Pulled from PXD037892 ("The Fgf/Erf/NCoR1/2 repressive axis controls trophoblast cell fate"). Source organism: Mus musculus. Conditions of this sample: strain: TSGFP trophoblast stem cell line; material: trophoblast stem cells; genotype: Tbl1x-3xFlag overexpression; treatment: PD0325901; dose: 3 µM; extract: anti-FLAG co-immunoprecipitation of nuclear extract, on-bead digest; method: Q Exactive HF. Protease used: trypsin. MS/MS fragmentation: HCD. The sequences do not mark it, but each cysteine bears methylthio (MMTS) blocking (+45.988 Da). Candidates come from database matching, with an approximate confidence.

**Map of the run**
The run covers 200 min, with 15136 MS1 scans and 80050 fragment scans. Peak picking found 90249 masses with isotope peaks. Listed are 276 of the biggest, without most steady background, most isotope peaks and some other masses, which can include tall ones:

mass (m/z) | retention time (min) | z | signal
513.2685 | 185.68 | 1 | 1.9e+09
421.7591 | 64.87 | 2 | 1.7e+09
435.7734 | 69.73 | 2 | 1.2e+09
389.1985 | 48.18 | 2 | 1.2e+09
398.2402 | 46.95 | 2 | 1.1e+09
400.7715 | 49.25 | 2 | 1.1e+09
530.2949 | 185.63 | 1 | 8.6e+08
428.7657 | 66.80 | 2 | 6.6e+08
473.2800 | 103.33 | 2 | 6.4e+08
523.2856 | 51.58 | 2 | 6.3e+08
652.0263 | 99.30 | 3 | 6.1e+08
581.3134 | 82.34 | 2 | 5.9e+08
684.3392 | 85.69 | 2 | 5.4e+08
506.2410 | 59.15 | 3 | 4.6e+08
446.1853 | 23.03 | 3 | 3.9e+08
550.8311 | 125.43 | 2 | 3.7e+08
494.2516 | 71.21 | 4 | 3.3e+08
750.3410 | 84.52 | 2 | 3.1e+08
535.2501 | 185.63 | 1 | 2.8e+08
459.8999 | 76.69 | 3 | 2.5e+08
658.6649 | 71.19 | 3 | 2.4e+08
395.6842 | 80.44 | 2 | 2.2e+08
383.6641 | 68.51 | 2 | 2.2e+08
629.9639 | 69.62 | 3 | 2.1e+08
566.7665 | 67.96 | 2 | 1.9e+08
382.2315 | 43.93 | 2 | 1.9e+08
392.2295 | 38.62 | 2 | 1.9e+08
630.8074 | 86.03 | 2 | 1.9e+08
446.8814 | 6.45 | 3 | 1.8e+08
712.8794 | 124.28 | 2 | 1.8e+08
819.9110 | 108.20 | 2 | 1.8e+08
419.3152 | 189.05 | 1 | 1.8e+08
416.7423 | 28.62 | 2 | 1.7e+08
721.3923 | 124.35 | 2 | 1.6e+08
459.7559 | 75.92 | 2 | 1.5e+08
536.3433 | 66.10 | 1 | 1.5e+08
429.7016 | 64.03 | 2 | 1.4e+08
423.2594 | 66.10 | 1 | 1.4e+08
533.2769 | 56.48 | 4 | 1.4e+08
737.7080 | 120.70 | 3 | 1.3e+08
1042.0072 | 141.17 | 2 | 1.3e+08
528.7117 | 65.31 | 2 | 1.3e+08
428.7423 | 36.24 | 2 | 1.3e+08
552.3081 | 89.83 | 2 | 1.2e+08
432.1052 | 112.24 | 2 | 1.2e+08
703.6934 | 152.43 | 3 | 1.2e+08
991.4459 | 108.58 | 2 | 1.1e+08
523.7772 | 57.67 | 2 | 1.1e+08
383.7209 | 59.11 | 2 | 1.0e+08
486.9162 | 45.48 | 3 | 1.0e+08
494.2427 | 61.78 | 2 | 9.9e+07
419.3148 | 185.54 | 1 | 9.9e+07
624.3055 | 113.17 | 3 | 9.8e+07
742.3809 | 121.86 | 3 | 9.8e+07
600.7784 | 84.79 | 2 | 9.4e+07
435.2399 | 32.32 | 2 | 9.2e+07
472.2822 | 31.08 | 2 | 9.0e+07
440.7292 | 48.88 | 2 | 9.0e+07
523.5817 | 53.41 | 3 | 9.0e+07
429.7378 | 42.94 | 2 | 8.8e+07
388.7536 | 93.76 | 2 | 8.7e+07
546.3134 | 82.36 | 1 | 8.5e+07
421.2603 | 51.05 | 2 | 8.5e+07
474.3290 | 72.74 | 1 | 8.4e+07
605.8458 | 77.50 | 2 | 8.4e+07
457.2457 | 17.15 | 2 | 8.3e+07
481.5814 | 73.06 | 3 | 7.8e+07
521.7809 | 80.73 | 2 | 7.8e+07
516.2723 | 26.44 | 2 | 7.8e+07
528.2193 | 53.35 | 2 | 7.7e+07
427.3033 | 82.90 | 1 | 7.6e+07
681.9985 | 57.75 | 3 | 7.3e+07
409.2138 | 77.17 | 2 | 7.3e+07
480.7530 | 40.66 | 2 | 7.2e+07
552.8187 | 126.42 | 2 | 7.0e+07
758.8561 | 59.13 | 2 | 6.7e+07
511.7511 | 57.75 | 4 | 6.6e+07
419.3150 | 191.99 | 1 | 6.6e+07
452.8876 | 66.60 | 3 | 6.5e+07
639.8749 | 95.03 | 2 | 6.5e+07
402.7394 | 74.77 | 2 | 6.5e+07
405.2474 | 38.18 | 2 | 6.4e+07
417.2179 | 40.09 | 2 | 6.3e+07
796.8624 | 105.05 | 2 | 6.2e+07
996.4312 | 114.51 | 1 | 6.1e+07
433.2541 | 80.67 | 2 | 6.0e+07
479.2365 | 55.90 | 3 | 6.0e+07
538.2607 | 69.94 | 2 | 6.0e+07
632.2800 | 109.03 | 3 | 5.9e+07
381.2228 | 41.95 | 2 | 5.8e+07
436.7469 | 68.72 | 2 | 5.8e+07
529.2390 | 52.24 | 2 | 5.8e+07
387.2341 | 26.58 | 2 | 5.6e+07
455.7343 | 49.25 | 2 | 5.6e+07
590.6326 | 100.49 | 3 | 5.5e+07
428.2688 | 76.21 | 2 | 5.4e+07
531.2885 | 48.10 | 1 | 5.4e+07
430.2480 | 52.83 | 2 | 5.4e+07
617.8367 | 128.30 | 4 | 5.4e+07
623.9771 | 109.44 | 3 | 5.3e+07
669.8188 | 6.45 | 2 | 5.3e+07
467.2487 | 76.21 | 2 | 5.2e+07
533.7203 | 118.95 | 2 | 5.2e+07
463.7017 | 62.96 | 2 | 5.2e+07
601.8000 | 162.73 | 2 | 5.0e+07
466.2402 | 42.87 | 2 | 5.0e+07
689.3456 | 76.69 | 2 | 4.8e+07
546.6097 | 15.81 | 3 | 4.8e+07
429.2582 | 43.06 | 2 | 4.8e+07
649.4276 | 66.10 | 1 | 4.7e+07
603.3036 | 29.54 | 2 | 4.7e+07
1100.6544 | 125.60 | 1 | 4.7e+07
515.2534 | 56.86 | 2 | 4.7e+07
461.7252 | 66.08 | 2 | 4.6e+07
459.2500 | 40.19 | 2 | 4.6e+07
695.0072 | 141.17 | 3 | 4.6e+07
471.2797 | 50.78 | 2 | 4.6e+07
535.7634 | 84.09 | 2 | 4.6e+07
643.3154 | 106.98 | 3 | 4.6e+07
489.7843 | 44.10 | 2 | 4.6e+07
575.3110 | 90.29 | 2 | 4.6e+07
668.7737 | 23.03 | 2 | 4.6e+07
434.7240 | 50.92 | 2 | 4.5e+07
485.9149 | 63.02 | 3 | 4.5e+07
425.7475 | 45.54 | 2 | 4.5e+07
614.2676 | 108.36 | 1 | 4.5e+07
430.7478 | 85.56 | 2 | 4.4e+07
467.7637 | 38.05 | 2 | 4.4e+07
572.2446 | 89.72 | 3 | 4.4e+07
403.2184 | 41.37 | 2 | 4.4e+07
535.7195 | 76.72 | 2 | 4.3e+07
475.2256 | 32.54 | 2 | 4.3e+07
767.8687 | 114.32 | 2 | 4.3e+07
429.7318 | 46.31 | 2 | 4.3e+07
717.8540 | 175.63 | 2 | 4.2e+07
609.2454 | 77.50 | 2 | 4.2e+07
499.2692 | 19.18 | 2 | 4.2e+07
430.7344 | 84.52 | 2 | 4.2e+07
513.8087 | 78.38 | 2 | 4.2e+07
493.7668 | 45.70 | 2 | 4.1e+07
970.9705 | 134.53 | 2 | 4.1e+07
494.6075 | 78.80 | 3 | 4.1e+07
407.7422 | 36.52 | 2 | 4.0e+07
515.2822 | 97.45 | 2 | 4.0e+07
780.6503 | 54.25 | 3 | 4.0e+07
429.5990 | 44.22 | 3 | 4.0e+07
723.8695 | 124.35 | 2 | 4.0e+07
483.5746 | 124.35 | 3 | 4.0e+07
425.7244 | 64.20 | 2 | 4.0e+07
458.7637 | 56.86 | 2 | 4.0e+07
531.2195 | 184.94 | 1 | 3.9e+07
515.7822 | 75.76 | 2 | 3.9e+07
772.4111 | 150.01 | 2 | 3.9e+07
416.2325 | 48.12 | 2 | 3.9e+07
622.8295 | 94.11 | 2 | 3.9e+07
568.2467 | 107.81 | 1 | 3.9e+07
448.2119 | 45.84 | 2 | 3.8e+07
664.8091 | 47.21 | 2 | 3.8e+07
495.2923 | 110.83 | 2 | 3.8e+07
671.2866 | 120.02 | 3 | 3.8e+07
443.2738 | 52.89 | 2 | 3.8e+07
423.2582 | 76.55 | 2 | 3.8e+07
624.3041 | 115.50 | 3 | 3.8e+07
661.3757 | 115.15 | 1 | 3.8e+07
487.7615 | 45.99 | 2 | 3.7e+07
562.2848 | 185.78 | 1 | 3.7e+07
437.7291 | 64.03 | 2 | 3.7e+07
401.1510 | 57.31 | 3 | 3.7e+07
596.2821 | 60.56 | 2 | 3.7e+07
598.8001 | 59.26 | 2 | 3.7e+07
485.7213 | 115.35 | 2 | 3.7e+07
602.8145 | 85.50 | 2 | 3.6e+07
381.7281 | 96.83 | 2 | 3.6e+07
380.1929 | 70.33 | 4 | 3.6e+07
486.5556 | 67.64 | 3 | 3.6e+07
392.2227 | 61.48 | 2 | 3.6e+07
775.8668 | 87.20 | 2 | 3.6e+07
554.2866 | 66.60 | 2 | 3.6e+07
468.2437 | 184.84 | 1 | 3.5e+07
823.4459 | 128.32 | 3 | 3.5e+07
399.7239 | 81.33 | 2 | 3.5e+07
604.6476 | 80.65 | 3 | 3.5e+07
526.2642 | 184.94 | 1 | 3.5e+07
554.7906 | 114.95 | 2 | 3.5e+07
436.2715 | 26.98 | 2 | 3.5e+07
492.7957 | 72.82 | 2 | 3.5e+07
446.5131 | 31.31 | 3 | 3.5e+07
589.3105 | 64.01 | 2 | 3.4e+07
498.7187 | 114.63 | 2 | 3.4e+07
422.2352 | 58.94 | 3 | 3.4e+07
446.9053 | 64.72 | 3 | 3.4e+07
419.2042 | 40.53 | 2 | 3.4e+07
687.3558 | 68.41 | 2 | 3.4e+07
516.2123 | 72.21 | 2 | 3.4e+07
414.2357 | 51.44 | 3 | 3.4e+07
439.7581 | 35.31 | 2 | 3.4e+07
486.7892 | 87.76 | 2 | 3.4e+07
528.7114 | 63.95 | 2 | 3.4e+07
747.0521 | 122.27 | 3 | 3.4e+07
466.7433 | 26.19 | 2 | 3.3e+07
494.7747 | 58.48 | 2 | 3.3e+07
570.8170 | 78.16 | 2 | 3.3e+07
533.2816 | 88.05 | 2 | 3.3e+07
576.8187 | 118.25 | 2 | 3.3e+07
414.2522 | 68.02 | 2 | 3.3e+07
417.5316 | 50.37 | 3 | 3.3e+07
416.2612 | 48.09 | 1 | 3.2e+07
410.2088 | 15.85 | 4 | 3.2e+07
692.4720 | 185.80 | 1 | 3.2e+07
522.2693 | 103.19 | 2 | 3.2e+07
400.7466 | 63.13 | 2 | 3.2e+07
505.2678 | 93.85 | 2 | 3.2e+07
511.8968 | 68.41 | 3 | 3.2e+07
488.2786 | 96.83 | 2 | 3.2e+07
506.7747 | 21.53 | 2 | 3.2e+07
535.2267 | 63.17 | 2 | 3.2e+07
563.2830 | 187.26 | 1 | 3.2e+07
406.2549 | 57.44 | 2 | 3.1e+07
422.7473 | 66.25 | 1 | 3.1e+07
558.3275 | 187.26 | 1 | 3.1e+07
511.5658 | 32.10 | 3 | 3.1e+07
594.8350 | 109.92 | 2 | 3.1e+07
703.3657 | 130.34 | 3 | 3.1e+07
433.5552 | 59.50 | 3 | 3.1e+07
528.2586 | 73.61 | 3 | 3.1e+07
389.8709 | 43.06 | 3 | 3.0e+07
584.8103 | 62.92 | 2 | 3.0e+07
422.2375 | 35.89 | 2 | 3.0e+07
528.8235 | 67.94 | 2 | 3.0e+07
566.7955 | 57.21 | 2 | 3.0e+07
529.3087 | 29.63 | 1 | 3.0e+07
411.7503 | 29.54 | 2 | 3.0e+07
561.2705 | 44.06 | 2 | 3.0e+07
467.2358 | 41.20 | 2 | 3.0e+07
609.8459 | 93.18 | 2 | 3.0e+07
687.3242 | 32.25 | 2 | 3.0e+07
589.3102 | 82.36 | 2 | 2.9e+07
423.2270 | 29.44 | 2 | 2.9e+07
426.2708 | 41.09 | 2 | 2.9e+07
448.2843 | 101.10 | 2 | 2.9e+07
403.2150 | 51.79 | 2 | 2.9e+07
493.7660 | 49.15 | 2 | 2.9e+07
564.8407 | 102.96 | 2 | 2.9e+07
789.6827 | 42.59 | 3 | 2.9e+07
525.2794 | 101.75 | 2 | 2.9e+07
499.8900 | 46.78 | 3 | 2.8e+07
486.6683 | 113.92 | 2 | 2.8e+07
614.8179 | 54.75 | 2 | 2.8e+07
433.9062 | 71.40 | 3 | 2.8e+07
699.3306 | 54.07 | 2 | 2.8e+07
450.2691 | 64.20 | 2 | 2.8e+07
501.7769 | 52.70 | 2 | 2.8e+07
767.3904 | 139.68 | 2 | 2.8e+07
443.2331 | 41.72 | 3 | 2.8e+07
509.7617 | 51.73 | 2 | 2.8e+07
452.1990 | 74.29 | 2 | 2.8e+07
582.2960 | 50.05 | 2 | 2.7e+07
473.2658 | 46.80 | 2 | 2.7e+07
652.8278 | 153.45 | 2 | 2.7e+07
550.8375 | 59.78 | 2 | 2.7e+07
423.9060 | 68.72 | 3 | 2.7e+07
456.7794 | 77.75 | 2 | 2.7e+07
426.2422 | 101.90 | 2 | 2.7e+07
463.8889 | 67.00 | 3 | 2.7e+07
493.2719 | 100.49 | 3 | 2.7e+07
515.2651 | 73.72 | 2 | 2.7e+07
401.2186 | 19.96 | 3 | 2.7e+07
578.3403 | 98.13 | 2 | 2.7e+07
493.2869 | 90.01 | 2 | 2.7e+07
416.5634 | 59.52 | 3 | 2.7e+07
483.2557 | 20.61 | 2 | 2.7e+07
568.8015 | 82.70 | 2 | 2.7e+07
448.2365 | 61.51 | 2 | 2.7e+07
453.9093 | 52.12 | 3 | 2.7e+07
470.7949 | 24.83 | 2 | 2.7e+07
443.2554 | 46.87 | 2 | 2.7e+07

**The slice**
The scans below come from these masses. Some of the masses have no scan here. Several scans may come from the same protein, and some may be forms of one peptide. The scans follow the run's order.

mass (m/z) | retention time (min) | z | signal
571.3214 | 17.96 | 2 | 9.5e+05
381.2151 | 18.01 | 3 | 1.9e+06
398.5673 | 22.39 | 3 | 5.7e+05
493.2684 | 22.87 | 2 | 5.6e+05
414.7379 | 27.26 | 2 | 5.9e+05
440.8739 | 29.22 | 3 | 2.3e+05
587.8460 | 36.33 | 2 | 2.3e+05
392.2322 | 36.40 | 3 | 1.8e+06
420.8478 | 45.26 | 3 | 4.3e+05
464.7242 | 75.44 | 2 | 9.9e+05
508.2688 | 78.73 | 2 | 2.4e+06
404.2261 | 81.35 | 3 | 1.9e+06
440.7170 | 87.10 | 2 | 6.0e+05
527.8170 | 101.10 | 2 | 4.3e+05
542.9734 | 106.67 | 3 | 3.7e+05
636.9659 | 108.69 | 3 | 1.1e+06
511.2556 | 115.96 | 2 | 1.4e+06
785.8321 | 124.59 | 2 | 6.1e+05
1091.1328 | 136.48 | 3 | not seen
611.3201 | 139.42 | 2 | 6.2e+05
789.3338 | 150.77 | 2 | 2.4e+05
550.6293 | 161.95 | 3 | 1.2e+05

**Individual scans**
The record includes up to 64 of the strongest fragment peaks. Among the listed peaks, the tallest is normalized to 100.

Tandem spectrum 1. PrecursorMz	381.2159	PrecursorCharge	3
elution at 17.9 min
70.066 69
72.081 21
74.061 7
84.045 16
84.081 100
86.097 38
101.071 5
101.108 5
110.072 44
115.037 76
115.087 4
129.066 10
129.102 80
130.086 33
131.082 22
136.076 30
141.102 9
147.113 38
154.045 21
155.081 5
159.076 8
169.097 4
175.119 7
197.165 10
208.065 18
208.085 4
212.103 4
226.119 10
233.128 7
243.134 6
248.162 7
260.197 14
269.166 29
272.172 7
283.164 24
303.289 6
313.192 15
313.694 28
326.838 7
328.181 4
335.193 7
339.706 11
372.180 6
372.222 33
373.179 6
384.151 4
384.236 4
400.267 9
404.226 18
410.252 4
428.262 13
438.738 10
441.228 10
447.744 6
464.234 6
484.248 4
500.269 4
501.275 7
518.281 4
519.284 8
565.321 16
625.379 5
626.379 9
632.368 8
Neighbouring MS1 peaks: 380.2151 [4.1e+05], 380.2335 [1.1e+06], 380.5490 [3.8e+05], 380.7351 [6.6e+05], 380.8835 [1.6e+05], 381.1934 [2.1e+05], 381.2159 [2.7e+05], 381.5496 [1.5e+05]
Plausible peptides:
#1 RIGTHLESTK, 99%
Peak assignments:
74.061  y1++
84.045  immonium E-H2O
84.081  immonium K-NH3
86.097  immonium L/I
101.108  immonium K
110.072  immonium H
129.102  y1-H2O
130.086  y1-NH3
147.113  y1
248.162  y2
283.164  b5++
335.193  y3
339.706  b6++
400.267  a4
404.226  b7++
410.252  b4-H2O
428.262  b4
438.738  b8-H2O++
447.744  b8++
464.234  y4
565.321  b5

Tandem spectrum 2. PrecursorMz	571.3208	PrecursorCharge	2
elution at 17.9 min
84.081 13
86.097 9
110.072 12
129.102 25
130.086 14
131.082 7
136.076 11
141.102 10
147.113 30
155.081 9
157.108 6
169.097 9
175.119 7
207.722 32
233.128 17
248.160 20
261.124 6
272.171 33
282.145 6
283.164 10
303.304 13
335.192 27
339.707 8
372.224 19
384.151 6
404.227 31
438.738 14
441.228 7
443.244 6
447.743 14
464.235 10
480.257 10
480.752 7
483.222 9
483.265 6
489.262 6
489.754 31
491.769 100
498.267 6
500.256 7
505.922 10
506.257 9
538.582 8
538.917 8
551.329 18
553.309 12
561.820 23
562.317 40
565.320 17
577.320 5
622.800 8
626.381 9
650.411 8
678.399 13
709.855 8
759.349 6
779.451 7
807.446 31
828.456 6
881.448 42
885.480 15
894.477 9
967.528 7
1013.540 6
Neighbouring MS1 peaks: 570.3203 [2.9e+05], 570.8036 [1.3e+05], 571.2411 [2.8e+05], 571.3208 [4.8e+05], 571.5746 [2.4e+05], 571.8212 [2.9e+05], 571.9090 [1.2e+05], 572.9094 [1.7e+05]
The same neutral mass as scan 1, at another charge and at about the same time. The peaks in common include that scan's b5++, b6++, b7++, b8++, y1, y2, y3 and y4.
Plausible peptides:
#1 RIGTHLESTK, 99%
Peak assignments:
84.081  immonium K-NH3
86.097  immonium L/I
110.072  immonium H
129.102  y1-H2O
130.086  y1-NH3
147.113  y1
248.160  y2
283.164  b5++
335.192  y3
339.707  b6++
404.227  b7++
438.738  b8-H2O++
447.743  b8++
464.235  y4
489.262  b9-H2O++
489.754  b9-NH3++
498.267  b9++
562.317  precursor-H2O++
565.320  b5
577.320  y5
650.411  a6
678.399  b6
779.451  a7
807.446  b7
894.477  b8
967.528  y9-H2O

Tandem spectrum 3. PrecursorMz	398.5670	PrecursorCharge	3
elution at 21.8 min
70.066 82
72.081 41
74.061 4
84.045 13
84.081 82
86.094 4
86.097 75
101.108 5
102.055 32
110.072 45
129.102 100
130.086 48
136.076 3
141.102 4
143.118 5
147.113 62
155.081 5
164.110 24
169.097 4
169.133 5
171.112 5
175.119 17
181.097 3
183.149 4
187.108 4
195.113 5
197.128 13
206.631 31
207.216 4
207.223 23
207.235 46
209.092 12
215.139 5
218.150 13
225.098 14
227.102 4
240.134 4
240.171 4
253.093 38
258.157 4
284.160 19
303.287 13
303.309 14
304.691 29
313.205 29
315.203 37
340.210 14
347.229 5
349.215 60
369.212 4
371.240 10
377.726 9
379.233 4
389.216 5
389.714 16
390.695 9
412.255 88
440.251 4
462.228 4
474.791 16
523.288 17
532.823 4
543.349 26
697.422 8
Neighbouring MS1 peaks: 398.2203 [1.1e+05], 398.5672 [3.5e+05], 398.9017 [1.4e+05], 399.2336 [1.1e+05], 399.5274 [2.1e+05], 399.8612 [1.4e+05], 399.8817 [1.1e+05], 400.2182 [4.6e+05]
Plausible peptides:
#1 KKEPGLEPPAK, 98%
Peak assignments:
70.066  immonium P
74.061  y1++
84.045  immonium E-H2O
84.081  immonium K-NH3
86.097  immonium L/I
101.108  a1
102.055  immonium E
129.102  b2++
130.086  y1-NH3
141.102  int. PA-CO
143.118  int. GL-CO
147.113  y1
155.081  int. PG
169.097  int. PA
171.112  int. GL
195.113  int. PP
206.631  y4++
209.092  int. EP-H2O
218.150  y2
227.102  int. EP
240.171  b2-NH3
315.203  y3
369.212  b3-NH3
412.255  y4
440.251  b8++
523.288  b5-NH3

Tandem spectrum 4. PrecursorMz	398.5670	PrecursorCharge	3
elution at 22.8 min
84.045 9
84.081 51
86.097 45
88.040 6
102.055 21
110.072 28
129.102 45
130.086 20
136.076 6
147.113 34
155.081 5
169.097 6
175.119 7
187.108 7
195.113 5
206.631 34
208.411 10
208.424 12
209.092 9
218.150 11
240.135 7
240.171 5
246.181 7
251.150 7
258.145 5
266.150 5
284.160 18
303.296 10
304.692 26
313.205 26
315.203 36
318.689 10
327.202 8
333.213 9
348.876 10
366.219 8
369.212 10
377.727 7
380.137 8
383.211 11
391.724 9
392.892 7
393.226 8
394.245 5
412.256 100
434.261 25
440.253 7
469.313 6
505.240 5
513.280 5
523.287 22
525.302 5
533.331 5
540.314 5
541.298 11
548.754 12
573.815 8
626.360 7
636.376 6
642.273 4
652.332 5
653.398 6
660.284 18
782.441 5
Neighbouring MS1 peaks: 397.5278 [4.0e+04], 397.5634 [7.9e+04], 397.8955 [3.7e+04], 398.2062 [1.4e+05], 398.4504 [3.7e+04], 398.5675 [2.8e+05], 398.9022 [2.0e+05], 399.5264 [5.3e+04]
The same precursor as scan 3. Shared peaks include scan 3's b2++, b8++, y1, y2, y3, y4 and y4++.
Plausible peptides:
#1 KKEPGLEPPAK, 99%
Peak assignments:
84.045  immonium E-H2O
84.081  immonium K-NH3
86.097  immonium L/I
102.055  immonium E
129.102  b2++
130.086  y1-NH3
147.113  y1
155.081  int. PG
169.097  int. PA
195.113  int. PP
206.631  y4++
218.150  y2
240.135  int. KE-H2O
240.171  b2-NH3
258.145  int. KE
266.150  int. PPA
315.203  y3
318.689  b6-NH3++
327.202  b6++
369.212  b3-NH3
383.211  b7-NH3++
391.724  b7++
392.892  precursor-NH3+++
393.226  precursor-NH3+++ isotope
394.245  y4-H2O
412.256  y4
440.253  b8++
523.287  b5-NH3
540.314  b5
541.298  y5
636.376  b6-NH3
653.398  b6
782.441  b7

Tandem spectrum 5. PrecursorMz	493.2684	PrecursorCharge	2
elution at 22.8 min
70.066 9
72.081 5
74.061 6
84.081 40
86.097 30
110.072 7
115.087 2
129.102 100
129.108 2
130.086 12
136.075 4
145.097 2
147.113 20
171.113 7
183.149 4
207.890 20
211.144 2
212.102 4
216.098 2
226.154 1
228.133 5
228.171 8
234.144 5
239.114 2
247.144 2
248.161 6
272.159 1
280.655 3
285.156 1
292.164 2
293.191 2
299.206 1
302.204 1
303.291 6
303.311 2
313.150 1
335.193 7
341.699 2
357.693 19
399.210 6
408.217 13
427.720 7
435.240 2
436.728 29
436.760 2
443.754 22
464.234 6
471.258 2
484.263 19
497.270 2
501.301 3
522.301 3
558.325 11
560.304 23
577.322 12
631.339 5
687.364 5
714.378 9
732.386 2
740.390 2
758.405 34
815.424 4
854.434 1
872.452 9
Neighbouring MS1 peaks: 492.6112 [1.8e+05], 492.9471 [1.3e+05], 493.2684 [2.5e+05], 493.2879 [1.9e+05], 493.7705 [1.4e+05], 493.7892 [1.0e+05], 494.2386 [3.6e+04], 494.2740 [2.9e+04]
Against scan 1, the neutral mass is about 156.10 Da lighter. Recurring here: that scan's y1, y2, y3 and y4. Shifted by that mass: that scan's b4 to 272.159 (b3 here).
Plausible peptides:
#1 IGTHLESTK, 99%
Peak assignments:
74.061  immonium T
84.081  immonium K-NH3
86.097  immonium L/I
110.072  immonium H
129.102  y1-H2O
130.086  y1-NH3
147.113  y1
171.113  b2
248.161  y2
272.159  b3
335.193  y3
357.693  y6++
399.210  y7-H2O++
408.217  y7++
427.720  y8-H2O++
436.728  y8++
464.234  y4
484.263  precursor-H2O++
522.301  b5
577.322  y5
714.378  y6
815.424  y7
854.434  y8-H2O
872.452  y8

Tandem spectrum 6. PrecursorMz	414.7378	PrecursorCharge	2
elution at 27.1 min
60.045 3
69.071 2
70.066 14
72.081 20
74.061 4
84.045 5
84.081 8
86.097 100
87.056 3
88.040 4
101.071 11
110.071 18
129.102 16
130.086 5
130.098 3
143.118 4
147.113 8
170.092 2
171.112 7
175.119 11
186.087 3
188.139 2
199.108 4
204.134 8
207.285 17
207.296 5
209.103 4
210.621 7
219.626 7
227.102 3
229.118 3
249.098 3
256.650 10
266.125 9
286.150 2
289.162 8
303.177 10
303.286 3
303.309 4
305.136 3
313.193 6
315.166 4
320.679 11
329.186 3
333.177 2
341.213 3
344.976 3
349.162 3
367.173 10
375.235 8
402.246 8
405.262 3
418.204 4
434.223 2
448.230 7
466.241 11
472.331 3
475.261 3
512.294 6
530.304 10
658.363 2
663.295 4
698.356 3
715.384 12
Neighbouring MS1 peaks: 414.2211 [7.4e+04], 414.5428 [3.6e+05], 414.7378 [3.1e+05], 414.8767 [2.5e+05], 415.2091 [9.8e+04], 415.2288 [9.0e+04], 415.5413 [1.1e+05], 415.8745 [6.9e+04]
Plausible peptides:
#1 IGQQINR, 99%
Peak assignments:
84.045  immonium Q-NH3
86.097  immonium L/I
87.056  immonium N
101.071  immonium Q
143.118  a2
171.112  b2
175.119  y1
289.162  y2
402.246  y3
512.294  y4-H2O
530.304  y4
658.363  y5
698.356  y6-NH3
715.384  y6

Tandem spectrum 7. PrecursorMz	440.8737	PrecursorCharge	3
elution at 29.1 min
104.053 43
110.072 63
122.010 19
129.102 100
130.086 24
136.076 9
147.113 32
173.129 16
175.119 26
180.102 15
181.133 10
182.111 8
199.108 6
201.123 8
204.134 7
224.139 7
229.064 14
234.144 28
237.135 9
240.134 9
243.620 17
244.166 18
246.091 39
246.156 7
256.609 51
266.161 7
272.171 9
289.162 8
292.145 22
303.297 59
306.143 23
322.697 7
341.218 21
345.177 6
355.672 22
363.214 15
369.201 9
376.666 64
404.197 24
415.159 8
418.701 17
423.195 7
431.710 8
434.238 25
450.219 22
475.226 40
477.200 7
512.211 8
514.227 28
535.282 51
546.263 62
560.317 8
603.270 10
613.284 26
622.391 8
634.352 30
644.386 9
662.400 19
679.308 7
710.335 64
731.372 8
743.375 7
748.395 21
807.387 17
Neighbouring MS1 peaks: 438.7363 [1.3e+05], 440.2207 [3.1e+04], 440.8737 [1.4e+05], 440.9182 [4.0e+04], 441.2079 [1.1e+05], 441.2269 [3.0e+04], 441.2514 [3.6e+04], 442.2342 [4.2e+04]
Plausible peptides:
#1 KHCVPPYSESK, 99%
Peak assignments:
110.072  immonium H
129.102  y1-H2O
130.086  y1-NH3
136.076  immonium Y
147.113  y1
234.144  y2
266.161  b2
306.143  b5++
345.177  y3-H2O
355.672  y6++
404.197  y7++
415.159  b3
450.219  y4
477.200  int. PYSE
514.227  b4
613.284  y5
710.335  y6
807.387  y7
Probable co-eluting peptide: KPHVVTIAGENR, 3+, precursor 440.92. Ions: y1 175.119, y2 289.162, b3 363.214, y4 475.226, y5 546.263, b6 662.400

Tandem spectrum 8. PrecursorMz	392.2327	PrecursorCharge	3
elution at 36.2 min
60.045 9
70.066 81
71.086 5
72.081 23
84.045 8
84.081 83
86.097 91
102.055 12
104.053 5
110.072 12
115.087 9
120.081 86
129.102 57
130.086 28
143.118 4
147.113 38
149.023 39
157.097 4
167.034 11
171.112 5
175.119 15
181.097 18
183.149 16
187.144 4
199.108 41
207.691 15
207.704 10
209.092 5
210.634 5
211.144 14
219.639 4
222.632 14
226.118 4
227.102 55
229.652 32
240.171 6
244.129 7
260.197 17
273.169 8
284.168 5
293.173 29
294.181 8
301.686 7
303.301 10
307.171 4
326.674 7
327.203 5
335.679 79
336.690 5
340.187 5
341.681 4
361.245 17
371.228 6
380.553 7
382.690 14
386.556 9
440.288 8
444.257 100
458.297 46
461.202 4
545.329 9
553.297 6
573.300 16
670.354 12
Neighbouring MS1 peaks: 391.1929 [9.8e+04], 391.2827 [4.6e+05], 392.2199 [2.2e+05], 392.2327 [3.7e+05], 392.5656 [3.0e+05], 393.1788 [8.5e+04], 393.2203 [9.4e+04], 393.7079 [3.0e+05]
Plausible peptides:
#1 KKPEFSPTLK, 99%
Peak assignments:
60.045  immonium S
70.066  immonium P
84.045  immonium E-H2O
84.081  immonium K-NH3
86.097  immonium L/I
102.055  immonium E
120.081  immonium F
129.102  b2++
130.086  y1-NH3
147.113  y1
171.112  int. PT-CO
181.097  int. PT-H2O
199.108  int. PT
209.092  int. PE-H2O
227.102  int. PE
229.652  y4++
240.171  b2-NH3
260.197  y2
273.169  y5++
307.171  b5-NH3++
361.245  y3
386.556  precursor-NH3+++
440.288  y4-H2O
458.297  y4
461.202  int. PEFS
545.329  y5

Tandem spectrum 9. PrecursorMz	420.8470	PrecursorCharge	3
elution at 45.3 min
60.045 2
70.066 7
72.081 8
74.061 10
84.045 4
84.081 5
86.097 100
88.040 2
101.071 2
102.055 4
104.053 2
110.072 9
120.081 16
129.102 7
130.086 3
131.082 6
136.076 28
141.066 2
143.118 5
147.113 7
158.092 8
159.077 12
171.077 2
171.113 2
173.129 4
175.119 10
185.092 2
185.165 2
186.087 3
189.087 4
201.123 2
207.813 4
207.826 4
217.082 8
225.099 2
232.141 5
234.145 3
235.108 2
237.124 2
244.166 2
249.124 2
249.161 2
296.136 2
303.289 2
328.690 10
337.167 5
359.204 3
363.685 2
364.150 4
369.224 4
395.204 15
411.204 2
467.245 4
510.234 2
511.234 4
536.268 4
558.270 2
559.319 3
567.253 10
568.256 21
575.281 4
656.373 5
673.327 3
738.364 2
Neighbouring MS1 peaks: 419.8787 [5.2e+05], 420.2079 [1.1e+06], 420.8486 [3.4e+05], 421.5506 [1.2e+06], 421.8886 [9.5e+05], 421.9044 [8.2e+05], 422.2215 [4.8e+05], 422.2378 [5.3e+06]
Plausible peptides:
#1 ASHYDEYYGR, 99%
Peak assignments:
60.045  immonium S
84.045  immonium E-H2O
88.040  immonium D
102.055  immonium E
110.072  immonium H
131.082  a2
136.076  immonium Y
141.066  b2-H2O
158.092  y1-NH3
159.077  b2
175.119  y1
232.141  y2
296.136  b3
395.204  y3
558.270  y4

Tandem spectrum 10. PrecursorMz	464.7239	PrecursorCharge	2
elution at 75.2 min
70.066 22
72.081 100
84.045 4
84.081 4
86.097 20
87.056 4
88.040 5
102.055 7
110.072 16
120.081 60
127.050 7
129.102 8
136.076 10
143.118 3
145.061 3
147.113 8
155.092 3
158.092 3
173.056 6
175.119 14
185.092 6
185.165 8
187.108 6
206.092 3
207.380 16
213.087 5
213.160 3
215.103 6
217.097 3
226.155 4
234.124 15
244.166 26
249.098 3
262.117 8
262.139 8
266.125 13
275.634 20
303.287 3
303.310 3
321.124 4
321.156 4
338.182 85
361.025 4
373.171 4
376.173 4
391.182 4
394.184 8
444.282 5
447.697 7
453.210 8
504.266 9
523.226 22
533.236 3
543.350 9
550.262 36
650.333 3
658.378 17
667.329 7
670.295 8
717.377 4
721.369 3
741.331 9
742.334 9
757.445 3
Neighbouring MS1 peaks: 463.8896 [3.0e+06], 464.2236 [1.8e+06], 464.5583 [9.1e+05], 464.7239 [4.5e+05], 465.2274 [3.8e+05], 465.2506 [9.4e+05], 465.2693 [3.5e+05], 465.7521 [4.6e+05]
Plausible peptides:
#1 NFYLEDK, 98%
Peak assignments:
84.045  immonium E-H2O
84.081  immonium K-NH3
86.097  immonium L/I
87.056  a1
88.040  immonium D
102.055  immonium E
120.081  immonium F
129.102  y1-H2O
136.076  immonium Y
147.113  y1
234.124  a2
262.117  b2
262.139  y2
373.171  y3-H2O
391.182  y3
504.266  y4
667.329  y5
Probable co-eluting peptide: HQQEFAVPDYR, 3+, precursor 463.89. Ions: y1 175.119, b2 266.125, y2 338.182, b3 394.184, y3 453.210, b4 523.226, y4 550.262, b5 670.295, b6 741.331

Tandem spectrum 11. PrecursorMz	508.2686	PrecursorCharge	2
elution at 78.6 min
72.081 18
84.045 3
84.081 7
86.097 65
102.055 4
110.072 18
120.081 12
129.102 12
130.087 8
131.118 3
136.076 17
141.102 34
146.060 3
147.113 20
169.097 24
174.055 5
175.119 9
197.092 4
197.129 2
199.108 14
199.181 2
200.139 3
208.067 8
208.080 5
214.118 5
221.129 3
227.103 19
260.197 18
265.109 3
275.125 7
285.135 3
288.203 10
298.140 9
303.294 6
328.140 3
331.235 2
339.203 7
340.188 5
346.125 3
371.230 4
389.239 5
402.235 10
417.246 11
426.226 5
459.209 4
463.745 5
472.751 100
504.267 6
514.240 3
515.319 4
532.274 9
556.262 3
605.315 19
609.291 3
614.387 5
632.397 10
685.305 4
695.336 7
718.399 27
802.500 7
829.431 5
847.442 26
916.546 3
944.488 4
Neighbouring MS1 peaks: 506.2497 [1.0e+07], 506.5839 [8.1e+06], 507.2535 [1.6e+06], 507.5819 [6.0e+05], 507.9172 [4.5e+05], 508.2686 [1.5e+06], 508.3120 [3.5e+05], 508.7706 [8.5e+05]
Plausible peptides:
#1 APELTDELK, 99%
Peak assignments:
84.045  immonium E-H2O
84.081  immonium K-NH3
86.097  immonium L/I
102.055  immonium E
129.102  y1-H2O
130.087  y1-NH3
141.102  a2
147.113  y1
169.097  b2
199.108  int. PE-CO
227.103  int. PE
260.197  y2
298.140  b3
340.188  int. PEL
346.125  int. TDE
371.230  y3-H2O
389.239  y3
459.209  int. ELTD
463.745  y8-H2O++
472.751  y8++
504.267  y4
556.262  int. PELTD
605.315  y5
609.291  b6-H2O
685.305  int. PELTDE
718.399  y6
829.431  y7-H2O
847.442  y7
944.488  y8

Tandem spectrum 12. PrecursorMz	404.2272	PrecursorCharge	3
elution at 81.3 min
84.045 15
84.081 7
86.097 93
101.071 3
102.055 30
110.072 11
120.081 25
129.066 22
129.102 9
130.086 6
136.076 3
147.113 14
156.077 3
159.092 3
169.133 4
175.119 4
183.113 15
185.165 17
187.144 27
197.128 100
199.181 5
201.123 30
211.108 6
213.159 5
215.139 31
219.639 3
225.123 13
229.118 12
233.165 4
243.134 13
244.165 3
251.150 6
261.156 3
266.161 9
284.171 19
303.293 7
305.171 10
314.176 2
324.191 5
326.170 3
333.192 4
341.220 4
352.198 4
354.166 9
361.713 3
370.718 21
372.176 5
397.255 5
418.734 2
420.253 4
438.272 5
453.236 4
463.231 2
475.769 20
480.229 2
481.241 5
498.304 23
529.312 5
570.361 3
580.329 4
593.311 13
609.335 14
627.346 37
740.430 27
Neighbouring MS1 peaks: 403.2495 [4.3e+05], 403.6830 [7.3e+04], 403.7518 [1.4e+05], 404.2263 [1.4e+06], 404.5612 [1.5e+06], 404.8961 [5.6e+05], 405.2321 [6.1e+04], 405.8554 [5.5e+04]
Plausible peptides:
#1 EIEVIETLHK, 99%
Peak assignments:
84.045  immonium E-H2O
84.081  immonium K-NH3
86.097  immonium L/I
102.055  a1
110.072  immonium H
129.102  y1-H2O
130.086  y1-NH3
147.113  y1
185.165  int. VI-CO
201.123  int. EV-CO
211.108  int. EV-H2O
213.159  int. VI
215.139  a2
225.123  b2-H2O
229.118  int. EV
243.134  b2
251.150  int. LH
266.161  y2-H2O
284.171  y2
305.171  y5-H2O++
314.176  y5++
352.198  int. TLH
354.166  b3-H2O
361.713  y6-H2O++
370.718  y6++
372.176  b3
397.255  y3
420.253  y7++
453.236  b4-H2O
475.769  y8-H2O++
481.241  int. ETLH
498.304  y4
609.335  y5-H2O
627.346  y5
740.430  y6

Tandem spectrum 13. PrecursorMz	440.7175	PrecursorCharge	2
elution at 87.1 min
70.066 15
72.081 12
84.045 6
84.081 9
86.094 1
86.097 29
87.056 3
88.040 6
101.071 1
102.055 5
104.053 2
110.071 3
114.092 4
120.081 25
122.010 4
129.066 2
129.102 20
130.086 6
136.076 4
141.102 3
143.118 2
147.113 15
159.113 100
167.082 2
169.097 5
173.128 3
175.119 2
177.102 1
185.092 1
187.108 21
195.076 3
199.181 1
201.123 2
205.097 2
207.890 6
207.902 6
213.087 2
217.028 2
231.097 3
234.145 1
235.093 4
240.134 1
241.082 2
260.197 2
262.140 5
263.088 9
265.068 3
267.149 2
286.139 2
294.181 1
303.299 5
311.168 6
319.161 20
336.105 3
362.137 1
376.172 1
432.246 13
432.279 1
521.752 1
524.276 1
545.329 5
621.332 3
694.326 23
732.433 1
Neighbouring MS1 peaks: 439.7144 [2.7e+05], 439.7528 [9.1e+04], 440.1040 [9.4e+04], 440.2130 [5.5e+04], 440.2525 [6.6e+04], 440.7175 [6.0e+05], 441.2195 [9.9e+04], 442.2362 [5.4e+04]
Plausible peptides:
#1 SVCLIGDK, 99%
Peak assignments:
72.081  immonium V
84.081  immonium K-NH3
86.097  immonium L/I
88.040  immonium D
129.102  y1-H2O
130.086  y1-NH3
147.113  y1
159.113  a2
169.097  b2-H2O
187.108  b2
235.093  int. CL-CO
262.140  y2
263.088  int. CL
286.139  int. IGD
319.161  y3
336.105  b3
376.172  int. CLI
432.246  y4
545.329  y5
694.326  y6

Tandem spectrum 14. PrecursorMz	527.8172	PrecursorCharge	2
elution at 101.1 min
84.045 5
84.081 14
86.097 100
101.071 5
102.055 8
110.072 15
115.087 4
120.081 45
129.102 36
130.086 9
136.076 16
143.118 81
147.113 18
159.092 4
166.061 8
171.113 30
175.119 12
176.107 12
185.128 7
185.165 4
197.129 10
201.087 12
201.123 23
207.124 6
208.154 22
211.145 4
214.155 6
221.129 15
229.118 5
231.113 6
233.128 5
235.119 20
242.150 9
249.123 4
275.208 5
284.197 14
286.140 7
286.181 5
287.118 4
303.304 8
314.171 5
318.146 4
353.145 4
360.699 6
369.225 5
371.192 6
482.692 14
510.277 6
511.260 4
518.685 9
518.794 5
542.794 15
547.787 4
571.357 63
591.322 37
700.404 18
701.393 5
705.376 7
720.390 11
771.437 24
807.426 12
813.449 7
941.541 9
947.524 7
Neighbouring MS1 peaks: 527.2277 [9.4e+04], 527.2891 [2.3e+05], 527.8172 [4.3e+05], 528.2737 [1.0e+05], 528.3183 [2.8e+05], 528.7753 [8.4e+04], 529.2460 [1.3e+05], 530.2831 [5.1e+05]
Plausible peptides:
#1 LGLAEPSVLR, 99%
Peak assignments:
84.045  immonium E-H2O
86.097  immonium L/I
102.055  immonium E
143.118  a2
171.113  b2
175.119  y1
242.150  int. GLA
284.197  b3
286.181  y5++
314.171  int. LAE
371.192  int. GLAE
571.357  y5
700.404  y6
771.437  y7
941.541  y9

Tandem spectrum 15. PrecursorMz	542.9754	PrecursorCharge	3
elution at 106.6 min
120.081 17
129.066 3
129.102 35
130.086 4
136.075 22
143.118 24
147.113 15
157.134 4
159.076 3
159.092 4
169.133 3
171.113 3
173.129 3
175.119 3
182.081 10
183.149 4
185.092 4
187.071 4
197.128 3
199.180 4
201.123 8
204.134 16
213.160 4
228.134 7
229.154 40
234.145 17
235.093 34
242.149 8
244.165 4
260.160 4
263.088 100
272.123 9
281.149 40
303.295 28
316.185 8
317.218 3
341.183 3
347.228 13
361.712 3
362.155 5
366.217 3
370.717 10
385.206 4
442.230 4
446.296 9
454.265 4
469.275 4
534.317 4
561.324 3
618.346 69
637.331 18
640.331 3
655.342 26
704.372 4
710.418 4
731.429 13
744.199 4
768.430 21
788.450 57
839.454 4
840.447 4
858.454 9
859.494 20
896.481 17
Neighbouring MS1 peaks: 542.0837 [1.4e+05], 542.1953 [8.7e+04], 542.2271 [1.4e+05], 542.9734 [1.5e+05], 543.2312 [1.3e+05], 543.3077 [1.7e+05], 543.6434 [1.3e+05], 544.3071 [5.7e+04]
Plausible peptides:
#1 GEKPVGSLAGIGDVLSK, 99%
Peak assignments:
129.102  y1-H2O
130.086  y1-NH3
147.113  y1
159.076  a2
187.071  b2
228.134  int. GIG
234.145  y2
242.149  int. LAG
272.123  int. GDV
341.183  int. PVGS
347.228  y3
366.217  y7++
385.206  int. IGDV
446.296  y4
454.265  int. EKPV
561.324  y5
618.346  y6
637.331  b7-H2O
655.342  b7
731.429  y7
768.430  b8
788.450  y8
839.454  b9
859.494  y9
896.481  b10

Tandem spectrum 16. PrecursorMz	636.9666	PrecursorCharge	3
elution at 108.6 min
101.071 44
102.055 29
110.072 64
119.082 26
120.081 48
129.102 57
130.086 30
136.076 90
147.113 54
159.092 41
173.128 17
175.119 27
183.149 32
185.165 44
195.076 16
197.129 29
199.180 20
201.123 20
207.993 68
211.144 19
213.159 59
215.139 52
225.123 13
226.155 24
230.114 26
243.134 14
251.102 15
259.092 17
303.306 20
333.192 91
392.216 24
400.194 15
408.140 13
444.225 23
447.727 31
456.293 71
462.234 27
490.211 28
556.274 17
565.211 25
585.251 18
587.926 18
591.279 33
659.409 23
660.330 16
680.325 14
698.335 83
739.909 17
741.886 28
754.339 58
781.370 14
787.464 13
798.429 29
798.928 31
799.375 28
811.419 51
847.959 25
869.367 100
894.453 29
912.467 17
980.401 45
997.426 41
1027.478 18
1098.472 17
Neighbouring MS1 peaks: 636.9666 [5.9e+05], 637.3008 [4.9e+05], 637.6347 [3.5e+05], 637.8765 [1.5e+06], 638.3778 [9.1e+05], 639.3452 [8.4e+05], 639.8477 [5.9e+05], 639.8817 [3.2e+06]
Plausible peptides:
#1 LPKDEDLTQDYEEWK, 99%
Peak assignments:
101.071  immonium Q
102.055  immonium E
129.102  y1-H2O
130.086  y1-NH3
136.076  immonium Y
147.113  y1
159.092  immonium W
183.149  a2
197.129  int. LT-H2O
211.144  b2
215.139  int. LT
226.155  int. PK
230.114  int. TQ
259.092  int. EE
333.192  y2
408.140  int. DYE
444.225  y3-H2O
447.727  b8-H2O++
462.234  y3
490.211  y7-H2O++
585.251  int. PKDED
591.279  y4
680.325  b6-H2O
698.335  b6
754.339  y5
811.419  b7
869.367  y6
894.453  b8-H2O
912.467  b8
980.401  y7-NH3
997.426  y7
1098.472  y8

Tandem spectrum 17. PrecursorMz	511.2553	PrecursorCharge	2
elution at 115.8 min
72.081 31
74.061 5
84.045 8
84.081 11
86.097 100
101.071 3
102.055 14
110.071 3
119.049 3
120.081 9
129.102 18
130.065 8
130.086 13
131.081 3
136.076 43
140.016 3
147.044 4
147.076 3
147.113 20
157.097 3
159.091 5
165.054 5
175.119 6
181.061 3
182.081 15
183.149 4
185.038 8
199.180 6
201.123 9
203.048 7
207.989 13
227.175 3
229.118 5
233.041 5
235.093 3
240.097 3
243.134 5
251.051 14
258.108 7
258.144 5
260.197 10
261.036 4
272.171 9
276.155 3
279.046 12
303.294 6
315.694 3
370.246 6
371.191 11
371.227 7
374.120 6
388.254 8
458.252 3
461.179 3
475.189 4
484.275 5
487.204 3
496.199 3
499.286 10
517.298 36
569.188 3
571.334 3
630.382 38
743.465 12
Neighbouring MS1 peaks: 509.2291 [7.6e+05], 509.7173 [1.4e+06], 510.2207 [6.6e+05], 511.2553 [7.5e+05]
Plausible peptides:
#1 ECLLEQIK, 99%
Peak assignments:
84.045  immonium E-H2O
84.081  immonium K-NH3
86.097  immonium L/I
101.071  immonium Q
102.055  a1
129.102  y1-H2O
130.086  y1-NH3
147.113  y1
199.180  int. LL-CO
227.175  int. LL
240.097  int. EQ-H2O
243.134  int. LE
251.051  a2
258.108  int. EQ
260.197  y2
261.036  b2-H2O
279.046  b2
315.694  y5++
370.246  y3-H2O
371.191  int. LEQ
371.227  y3-NH3
374.120  b3-H2O
388.254  y3
484.275  int. LLEQ
487.204  b4-H2O
499.286  y4-H2O
517.298  y4
630.382  y5
743.465  y6

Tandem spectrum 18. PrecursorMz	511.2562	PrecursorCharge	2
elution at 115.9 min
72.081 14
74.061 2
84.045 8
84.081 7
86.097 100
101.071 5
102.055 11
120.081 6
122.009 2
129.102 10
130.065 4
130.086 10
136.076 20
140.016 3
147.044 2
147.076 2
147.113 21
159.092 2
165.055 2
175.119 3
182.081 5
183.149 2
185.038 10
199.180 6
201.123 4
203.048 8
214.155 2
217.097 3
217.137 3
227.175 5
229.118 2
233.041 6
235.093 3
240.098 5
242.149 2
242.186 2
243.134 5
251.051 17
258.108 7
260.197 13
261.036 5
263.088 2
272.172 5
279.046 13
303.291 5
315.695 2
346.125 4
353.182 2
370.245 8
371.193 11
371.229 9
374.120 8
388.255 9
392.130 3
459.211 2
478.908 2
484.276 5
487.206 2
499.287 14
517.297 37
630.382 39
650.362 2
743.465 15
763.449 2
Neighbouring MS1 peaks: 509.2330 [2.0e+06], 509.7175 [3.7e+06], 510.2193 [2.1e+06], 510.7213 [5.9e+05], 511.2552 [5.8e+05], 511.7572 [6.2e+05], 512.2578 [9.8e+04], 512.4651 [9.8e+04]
Same precursor as scan 17 and at about the same time. Recurring here: that scan's b2, y1, y2, y3, y4, y5, y5++ and y6.
Plausible peptides:
#1 ECLLEQIK, 99%
Peak assignments:
84.045  immonium E-H2O
84.081  immonium K-NH3
86.097  immonium L/I
101.071  immonium Q
102.055  a1
129.102  y1-H2O
130.086  y1-NH3
147.113  y1
199.180  int. LL-CO
214.155  int. QI-CO
227.175  int. LL
235.093  int. CL-CO
240.098  int. EQ-H2O
242.149  int. QI
242.186  y2-H2O
243.134  int. LE
251.051  a2
258.108  int. EQ
260.197  y2
261.036  b2-H2O
263.088  int. CL
279.046  b2
315.695  y5++
353.182  int. LEQ-H2O
370.245  y3-H2O
371.193  int. LEQ
371.229  y3-NH3
374.120  b3-H2O
388.255  y3
392.130  b3
484.276  int. LLEQ
487.206  b4-H2O
499.287  y4-H2O
517.297  y4
630.382  y5
743.465  y6

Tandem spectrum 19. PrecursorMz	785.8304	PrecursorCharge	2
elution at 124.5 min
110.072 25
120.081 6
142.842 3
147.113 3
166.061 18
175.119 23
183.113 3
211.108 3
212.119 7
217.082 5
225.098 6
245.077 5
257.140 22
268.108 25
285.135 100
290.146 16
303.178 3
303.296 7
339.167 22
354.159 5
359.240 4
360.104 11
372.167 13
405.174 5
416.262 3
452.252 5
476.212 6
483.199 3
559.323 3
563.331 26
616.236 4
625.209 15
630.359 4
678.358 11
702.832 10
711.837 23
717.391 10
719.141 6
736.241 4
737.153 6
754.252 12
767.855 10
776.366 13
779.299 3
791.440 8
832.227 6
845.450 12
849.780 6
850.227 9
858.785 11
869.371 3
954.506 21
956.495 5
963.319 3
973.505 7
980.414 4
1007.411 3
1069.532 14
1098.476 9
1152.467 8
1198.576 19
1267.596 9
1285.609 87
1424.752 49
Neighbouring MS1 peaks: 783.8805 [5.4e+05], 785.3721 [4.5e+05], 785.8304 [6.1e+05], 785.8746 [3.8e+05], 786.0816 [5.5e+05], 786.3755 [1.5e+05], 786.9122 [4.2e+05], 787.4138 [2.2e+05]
Compared with scan 16, this peptide measures about 338.23 Da lighter. The peaks in common include scan 16's y1, y6 and y8. Shifted by that mass: that scan's b6 to 360.104 (b3 here).
Plausible peptides:
#1 DEDLTQDYEEWK, 90%
Peak assignments:
147.113  y1
217.082  a2
245.077  b2
360.104  b3
869.371  y6
1098.476  y8
Probable co-eluting peptide: FHSEDYIDFLQR, 2+, precursor 785.37. Ions: y1 175.119, b2 285.135, y2 303.178, b3 372.167, y3 416.262, y4 563.331, b5 616.236, y5 678.358, b6 779.299, y6 791.440, y7 954.506, b8 1007.411, y8 1069.532, y9 1198.576, y10 1285.609

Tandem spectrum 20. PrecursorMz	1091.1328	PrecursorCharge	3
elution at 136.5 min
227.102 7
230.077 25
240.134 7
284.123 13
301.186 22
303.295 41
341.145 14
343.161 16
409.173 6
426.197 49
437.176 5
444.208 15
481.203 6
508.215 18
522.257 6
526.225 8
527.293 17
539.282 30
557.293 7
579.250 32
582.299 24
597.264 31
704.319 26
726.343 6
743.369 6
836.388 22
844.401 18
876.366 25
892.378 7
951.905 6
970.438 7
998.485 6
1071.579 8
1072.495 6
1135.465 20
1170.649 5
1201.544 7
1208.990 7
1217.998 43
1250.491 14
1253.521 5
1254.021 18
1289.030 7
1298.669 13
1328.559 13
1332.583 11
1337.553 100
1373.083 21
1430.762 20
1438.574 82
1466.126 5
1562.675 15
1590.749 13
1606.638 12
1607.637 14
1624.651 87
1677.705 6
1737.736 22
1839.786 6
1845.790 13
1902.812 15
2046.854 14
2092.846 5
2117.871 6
Plausible peptides:
#1 GGPEGGAAPAAPCAAGSGPADTEMEEVFDHGSPGK isolated at M+1, 99%
Peak assignments:
227.102  int. PE
240.134  int. AAP
284.123  int. GPE
301.186  y3
341.145  b4
437.176  b6-H2O
508.215  b7-H2O
526.225  b7
579.250  b8-H2O
582.299  y6
597.264  b8
836.388  b11
844.401  y8
951.905  y18++
1072.495  y10
1135.465  b14-H2O
1201.544  y11
1208.990  y24-H2O++
1217.998  y24++
1253.521  y25++
1254.021  y25++ isotope
1289.030  y26++
1328.559  y27-H2O++
1332.583  y12
1337.553  y27++
1373.083  y28++
1562.675  y14
1677.705  y15
1845.790  y17
1902.812  y18
2046.854  y20

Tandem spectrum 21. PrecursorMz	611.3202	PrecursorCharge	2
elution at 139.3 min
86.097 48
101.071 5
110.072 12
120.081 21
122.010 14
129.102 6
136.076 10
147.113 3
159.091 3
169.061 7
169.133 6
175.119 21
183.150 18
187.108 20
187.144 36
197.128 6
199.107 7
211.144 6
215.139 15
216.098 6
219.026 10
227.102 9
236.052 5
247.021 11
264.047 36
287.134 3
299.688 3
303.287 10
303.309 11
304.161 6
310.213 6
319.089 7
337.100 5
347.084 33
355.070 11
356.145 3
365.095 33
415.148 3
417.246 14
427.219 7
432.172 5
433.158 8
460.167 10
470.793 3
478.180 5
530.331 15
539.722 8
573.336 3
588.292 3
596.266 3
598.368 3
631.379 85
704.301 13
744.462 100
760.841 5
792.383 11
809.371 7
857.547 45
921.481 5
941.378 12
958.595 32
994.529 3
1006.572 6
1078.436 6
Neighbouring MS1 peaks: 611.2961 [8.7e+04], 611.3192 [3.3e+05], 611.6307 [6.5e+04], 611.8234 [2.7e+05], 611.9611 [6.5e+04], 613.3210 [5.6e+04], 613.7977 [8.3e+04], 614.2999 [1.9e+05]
Plausible peptides:
#1 CNTLITLIER, 99%
Peak assignments:
86.097  immonium L/I
122.010  a1
175.119  y1
187.144  int. TL-CO
197.128  int. TL-H2O
215.139  int. TL
216.098  int. NT
236.052  a2
247.021  b2-NH3
264.047  b2
287.134  y2-NH3
304.161  y2
337.100  a3
347.084  b3-H2O
365.095  b3
417.246  y3
460.167  b4-H2O
470.793  y8-H2O++
478.180  b4
530.331  y4
631.379  y5
744.462  y6
857.547  y7
958.595  y8

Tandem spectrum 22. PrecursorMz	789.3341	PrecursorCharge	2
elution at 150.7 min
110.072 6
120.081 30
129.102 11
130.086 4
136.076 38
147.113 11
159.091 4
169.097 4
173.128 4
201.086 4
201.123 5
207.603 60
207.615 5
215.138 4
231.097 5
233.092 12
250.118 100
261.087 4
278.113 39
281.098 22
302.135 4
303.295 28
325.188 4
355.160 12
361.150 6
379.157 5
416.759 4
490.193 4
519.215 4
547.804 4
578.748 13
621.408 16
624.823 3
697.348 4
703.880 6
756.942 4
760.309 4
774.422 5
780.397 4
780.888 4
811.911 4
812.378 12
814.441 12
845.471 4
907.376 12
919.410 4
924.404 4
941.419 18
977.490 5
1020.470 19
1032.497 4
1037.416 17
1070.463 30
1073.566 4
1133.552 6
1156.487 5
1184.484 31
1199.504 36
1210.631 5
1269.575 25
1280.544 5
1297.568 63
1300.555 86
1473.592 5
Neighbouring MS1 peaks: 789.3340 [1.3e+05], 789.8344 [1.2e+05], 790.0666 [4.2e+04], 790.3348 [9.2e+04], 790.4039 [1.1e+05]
Plausible peptides:
#1 NYTEEEDRFLIC, 99%
Peak assignments:
120.081  immonium F
136.076  immonium Y
231.097  int. TE
250.118  a2
261.087  b2-NH3
278.113  b2
281.098  y2
361.150  b3-H2O
379.157  b3
490.193  b4-H2O
519.215  b8++
697.348  y5
812.378  y6
941.419  y7
1037.416  b8
1070.463  y8
1156.487  a9
1184.484  b9
1199.504  y9
1269.575  a10
1280.544  b10-NH3
1297.568  b10
1300.555  y10

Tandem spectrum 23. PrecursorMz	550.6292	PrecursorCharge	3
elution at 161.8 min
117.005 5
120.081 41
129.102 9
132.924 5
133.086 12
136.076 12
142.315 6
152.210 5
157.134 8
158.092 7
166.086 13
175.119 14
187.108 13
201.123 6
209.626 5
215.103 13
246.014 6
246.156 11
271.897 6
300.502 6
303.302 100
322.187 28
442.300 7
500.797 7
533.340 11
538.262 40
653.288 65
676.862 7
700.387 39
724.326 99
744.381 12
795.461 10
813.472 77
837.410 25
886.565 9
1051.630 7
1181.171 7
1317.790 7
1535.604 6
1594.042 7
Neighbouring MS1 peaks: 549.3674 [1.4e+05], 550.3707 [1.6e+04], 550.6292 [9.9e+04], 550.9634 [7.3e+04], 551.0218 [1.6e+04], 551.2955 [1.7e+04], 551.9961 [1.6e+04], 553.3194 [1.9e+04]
Plausible peptides:
#1 KTIVEELLADSEFR, 99%
Peak assignments:
120.081  immonium F
158.092  y1-NH3
175.119  y1
322.187  y2
442.300  b4
538.262  y4
653.288  y5
700.387  b6
724.326  y6
795.461  b7-H2O
813.472  b7
837.410  y7

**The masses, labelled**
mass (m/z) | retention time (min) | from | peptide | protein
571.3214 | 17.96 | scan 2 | RIGTHLESTK | Dnttip2
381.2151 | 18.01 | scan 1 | RIGTHLESTK | Dnttip2
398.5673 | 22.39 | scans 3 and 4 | KKEPGLEPPAK | Orc6
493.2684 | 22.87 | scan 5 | IGTHLESTK | Dnttip2
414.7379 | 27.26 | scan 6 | IGQQINR | Orc6
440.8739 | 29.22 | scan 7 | KHCVPPYSESK | Dnttip2
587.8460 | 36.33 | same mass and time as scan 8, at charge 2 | KKPEFSPTLK | Orc6
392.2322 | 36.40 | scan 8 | KKPEFSPTLK | Orc6
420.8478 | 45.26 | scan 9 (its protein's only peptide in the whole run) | ASHYDEYYGR | Zrsr2 (rests on one peptide)
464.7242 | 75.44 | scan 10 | NFYLEDK | Dnttip2
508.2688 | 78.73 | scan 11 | APELTDELK | Dnttip2
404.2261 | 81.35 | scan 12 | EIEVIETLHK | Orc6
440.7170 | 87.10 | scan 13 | SVCLIGDK | Smarca5
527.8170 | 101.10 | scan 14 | LGLAEPSVLR | Orc6
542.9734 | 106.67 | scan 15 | GEKPVGSLAGIGDVLSK | Banf1
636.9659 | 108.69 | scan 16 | LPKDEDLTQDYEEWK | Orc6
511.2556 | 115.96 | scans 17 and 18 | ECLLEQIK | Lrrfip1 (or a close relative)
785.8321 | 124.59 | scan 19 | DEDLTQDYEEWK | Orc6
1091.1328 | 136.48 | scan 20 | GGPEGGAAPAAPCAAGSGPADTEMEEVFDHGSPGK isolated at M+1 | Smarca5
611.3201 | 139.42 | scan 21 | CNTLITLIER | Smarca5
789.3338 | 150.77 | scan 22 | NYTEEEDRFLIC | Smarca5 (or a close relative)
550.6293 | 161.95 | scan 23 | KTIVEELLADSEFR | Dnttip2

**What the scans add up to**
- Scans 1, 2, 5, 7, 10, 11 and 23: 6 peptides of Deoxynucleotidyltransferase terminal-interacting protein 2 (Dnttip2, Q8R2M2). These scans cover residues 26-35, 503-509, 618-628, 652-660 and 714-727 of its 758 residues.
- Scans 3, 4, 6, 8, 12, 14, 16 and 19: 7 peptides of Origin recognition complex subunit 6 (Orc6, Q9WUJ8). These scans cover residues 13-22, 182-188 and 201-246 of its 262 residues.
- Scans 13, 20, 21 and 22: 4 peptides of SWI/SNF-related matrix-associated actin-dependent regulator of chromatin subfamily A member 5 (Smarca5, Q91ZW3). These scans cover residues 34-68, 256-263, 945-956 and 1000-1009 of its 1051 residues. 1 of the peptides could also come from a close relative.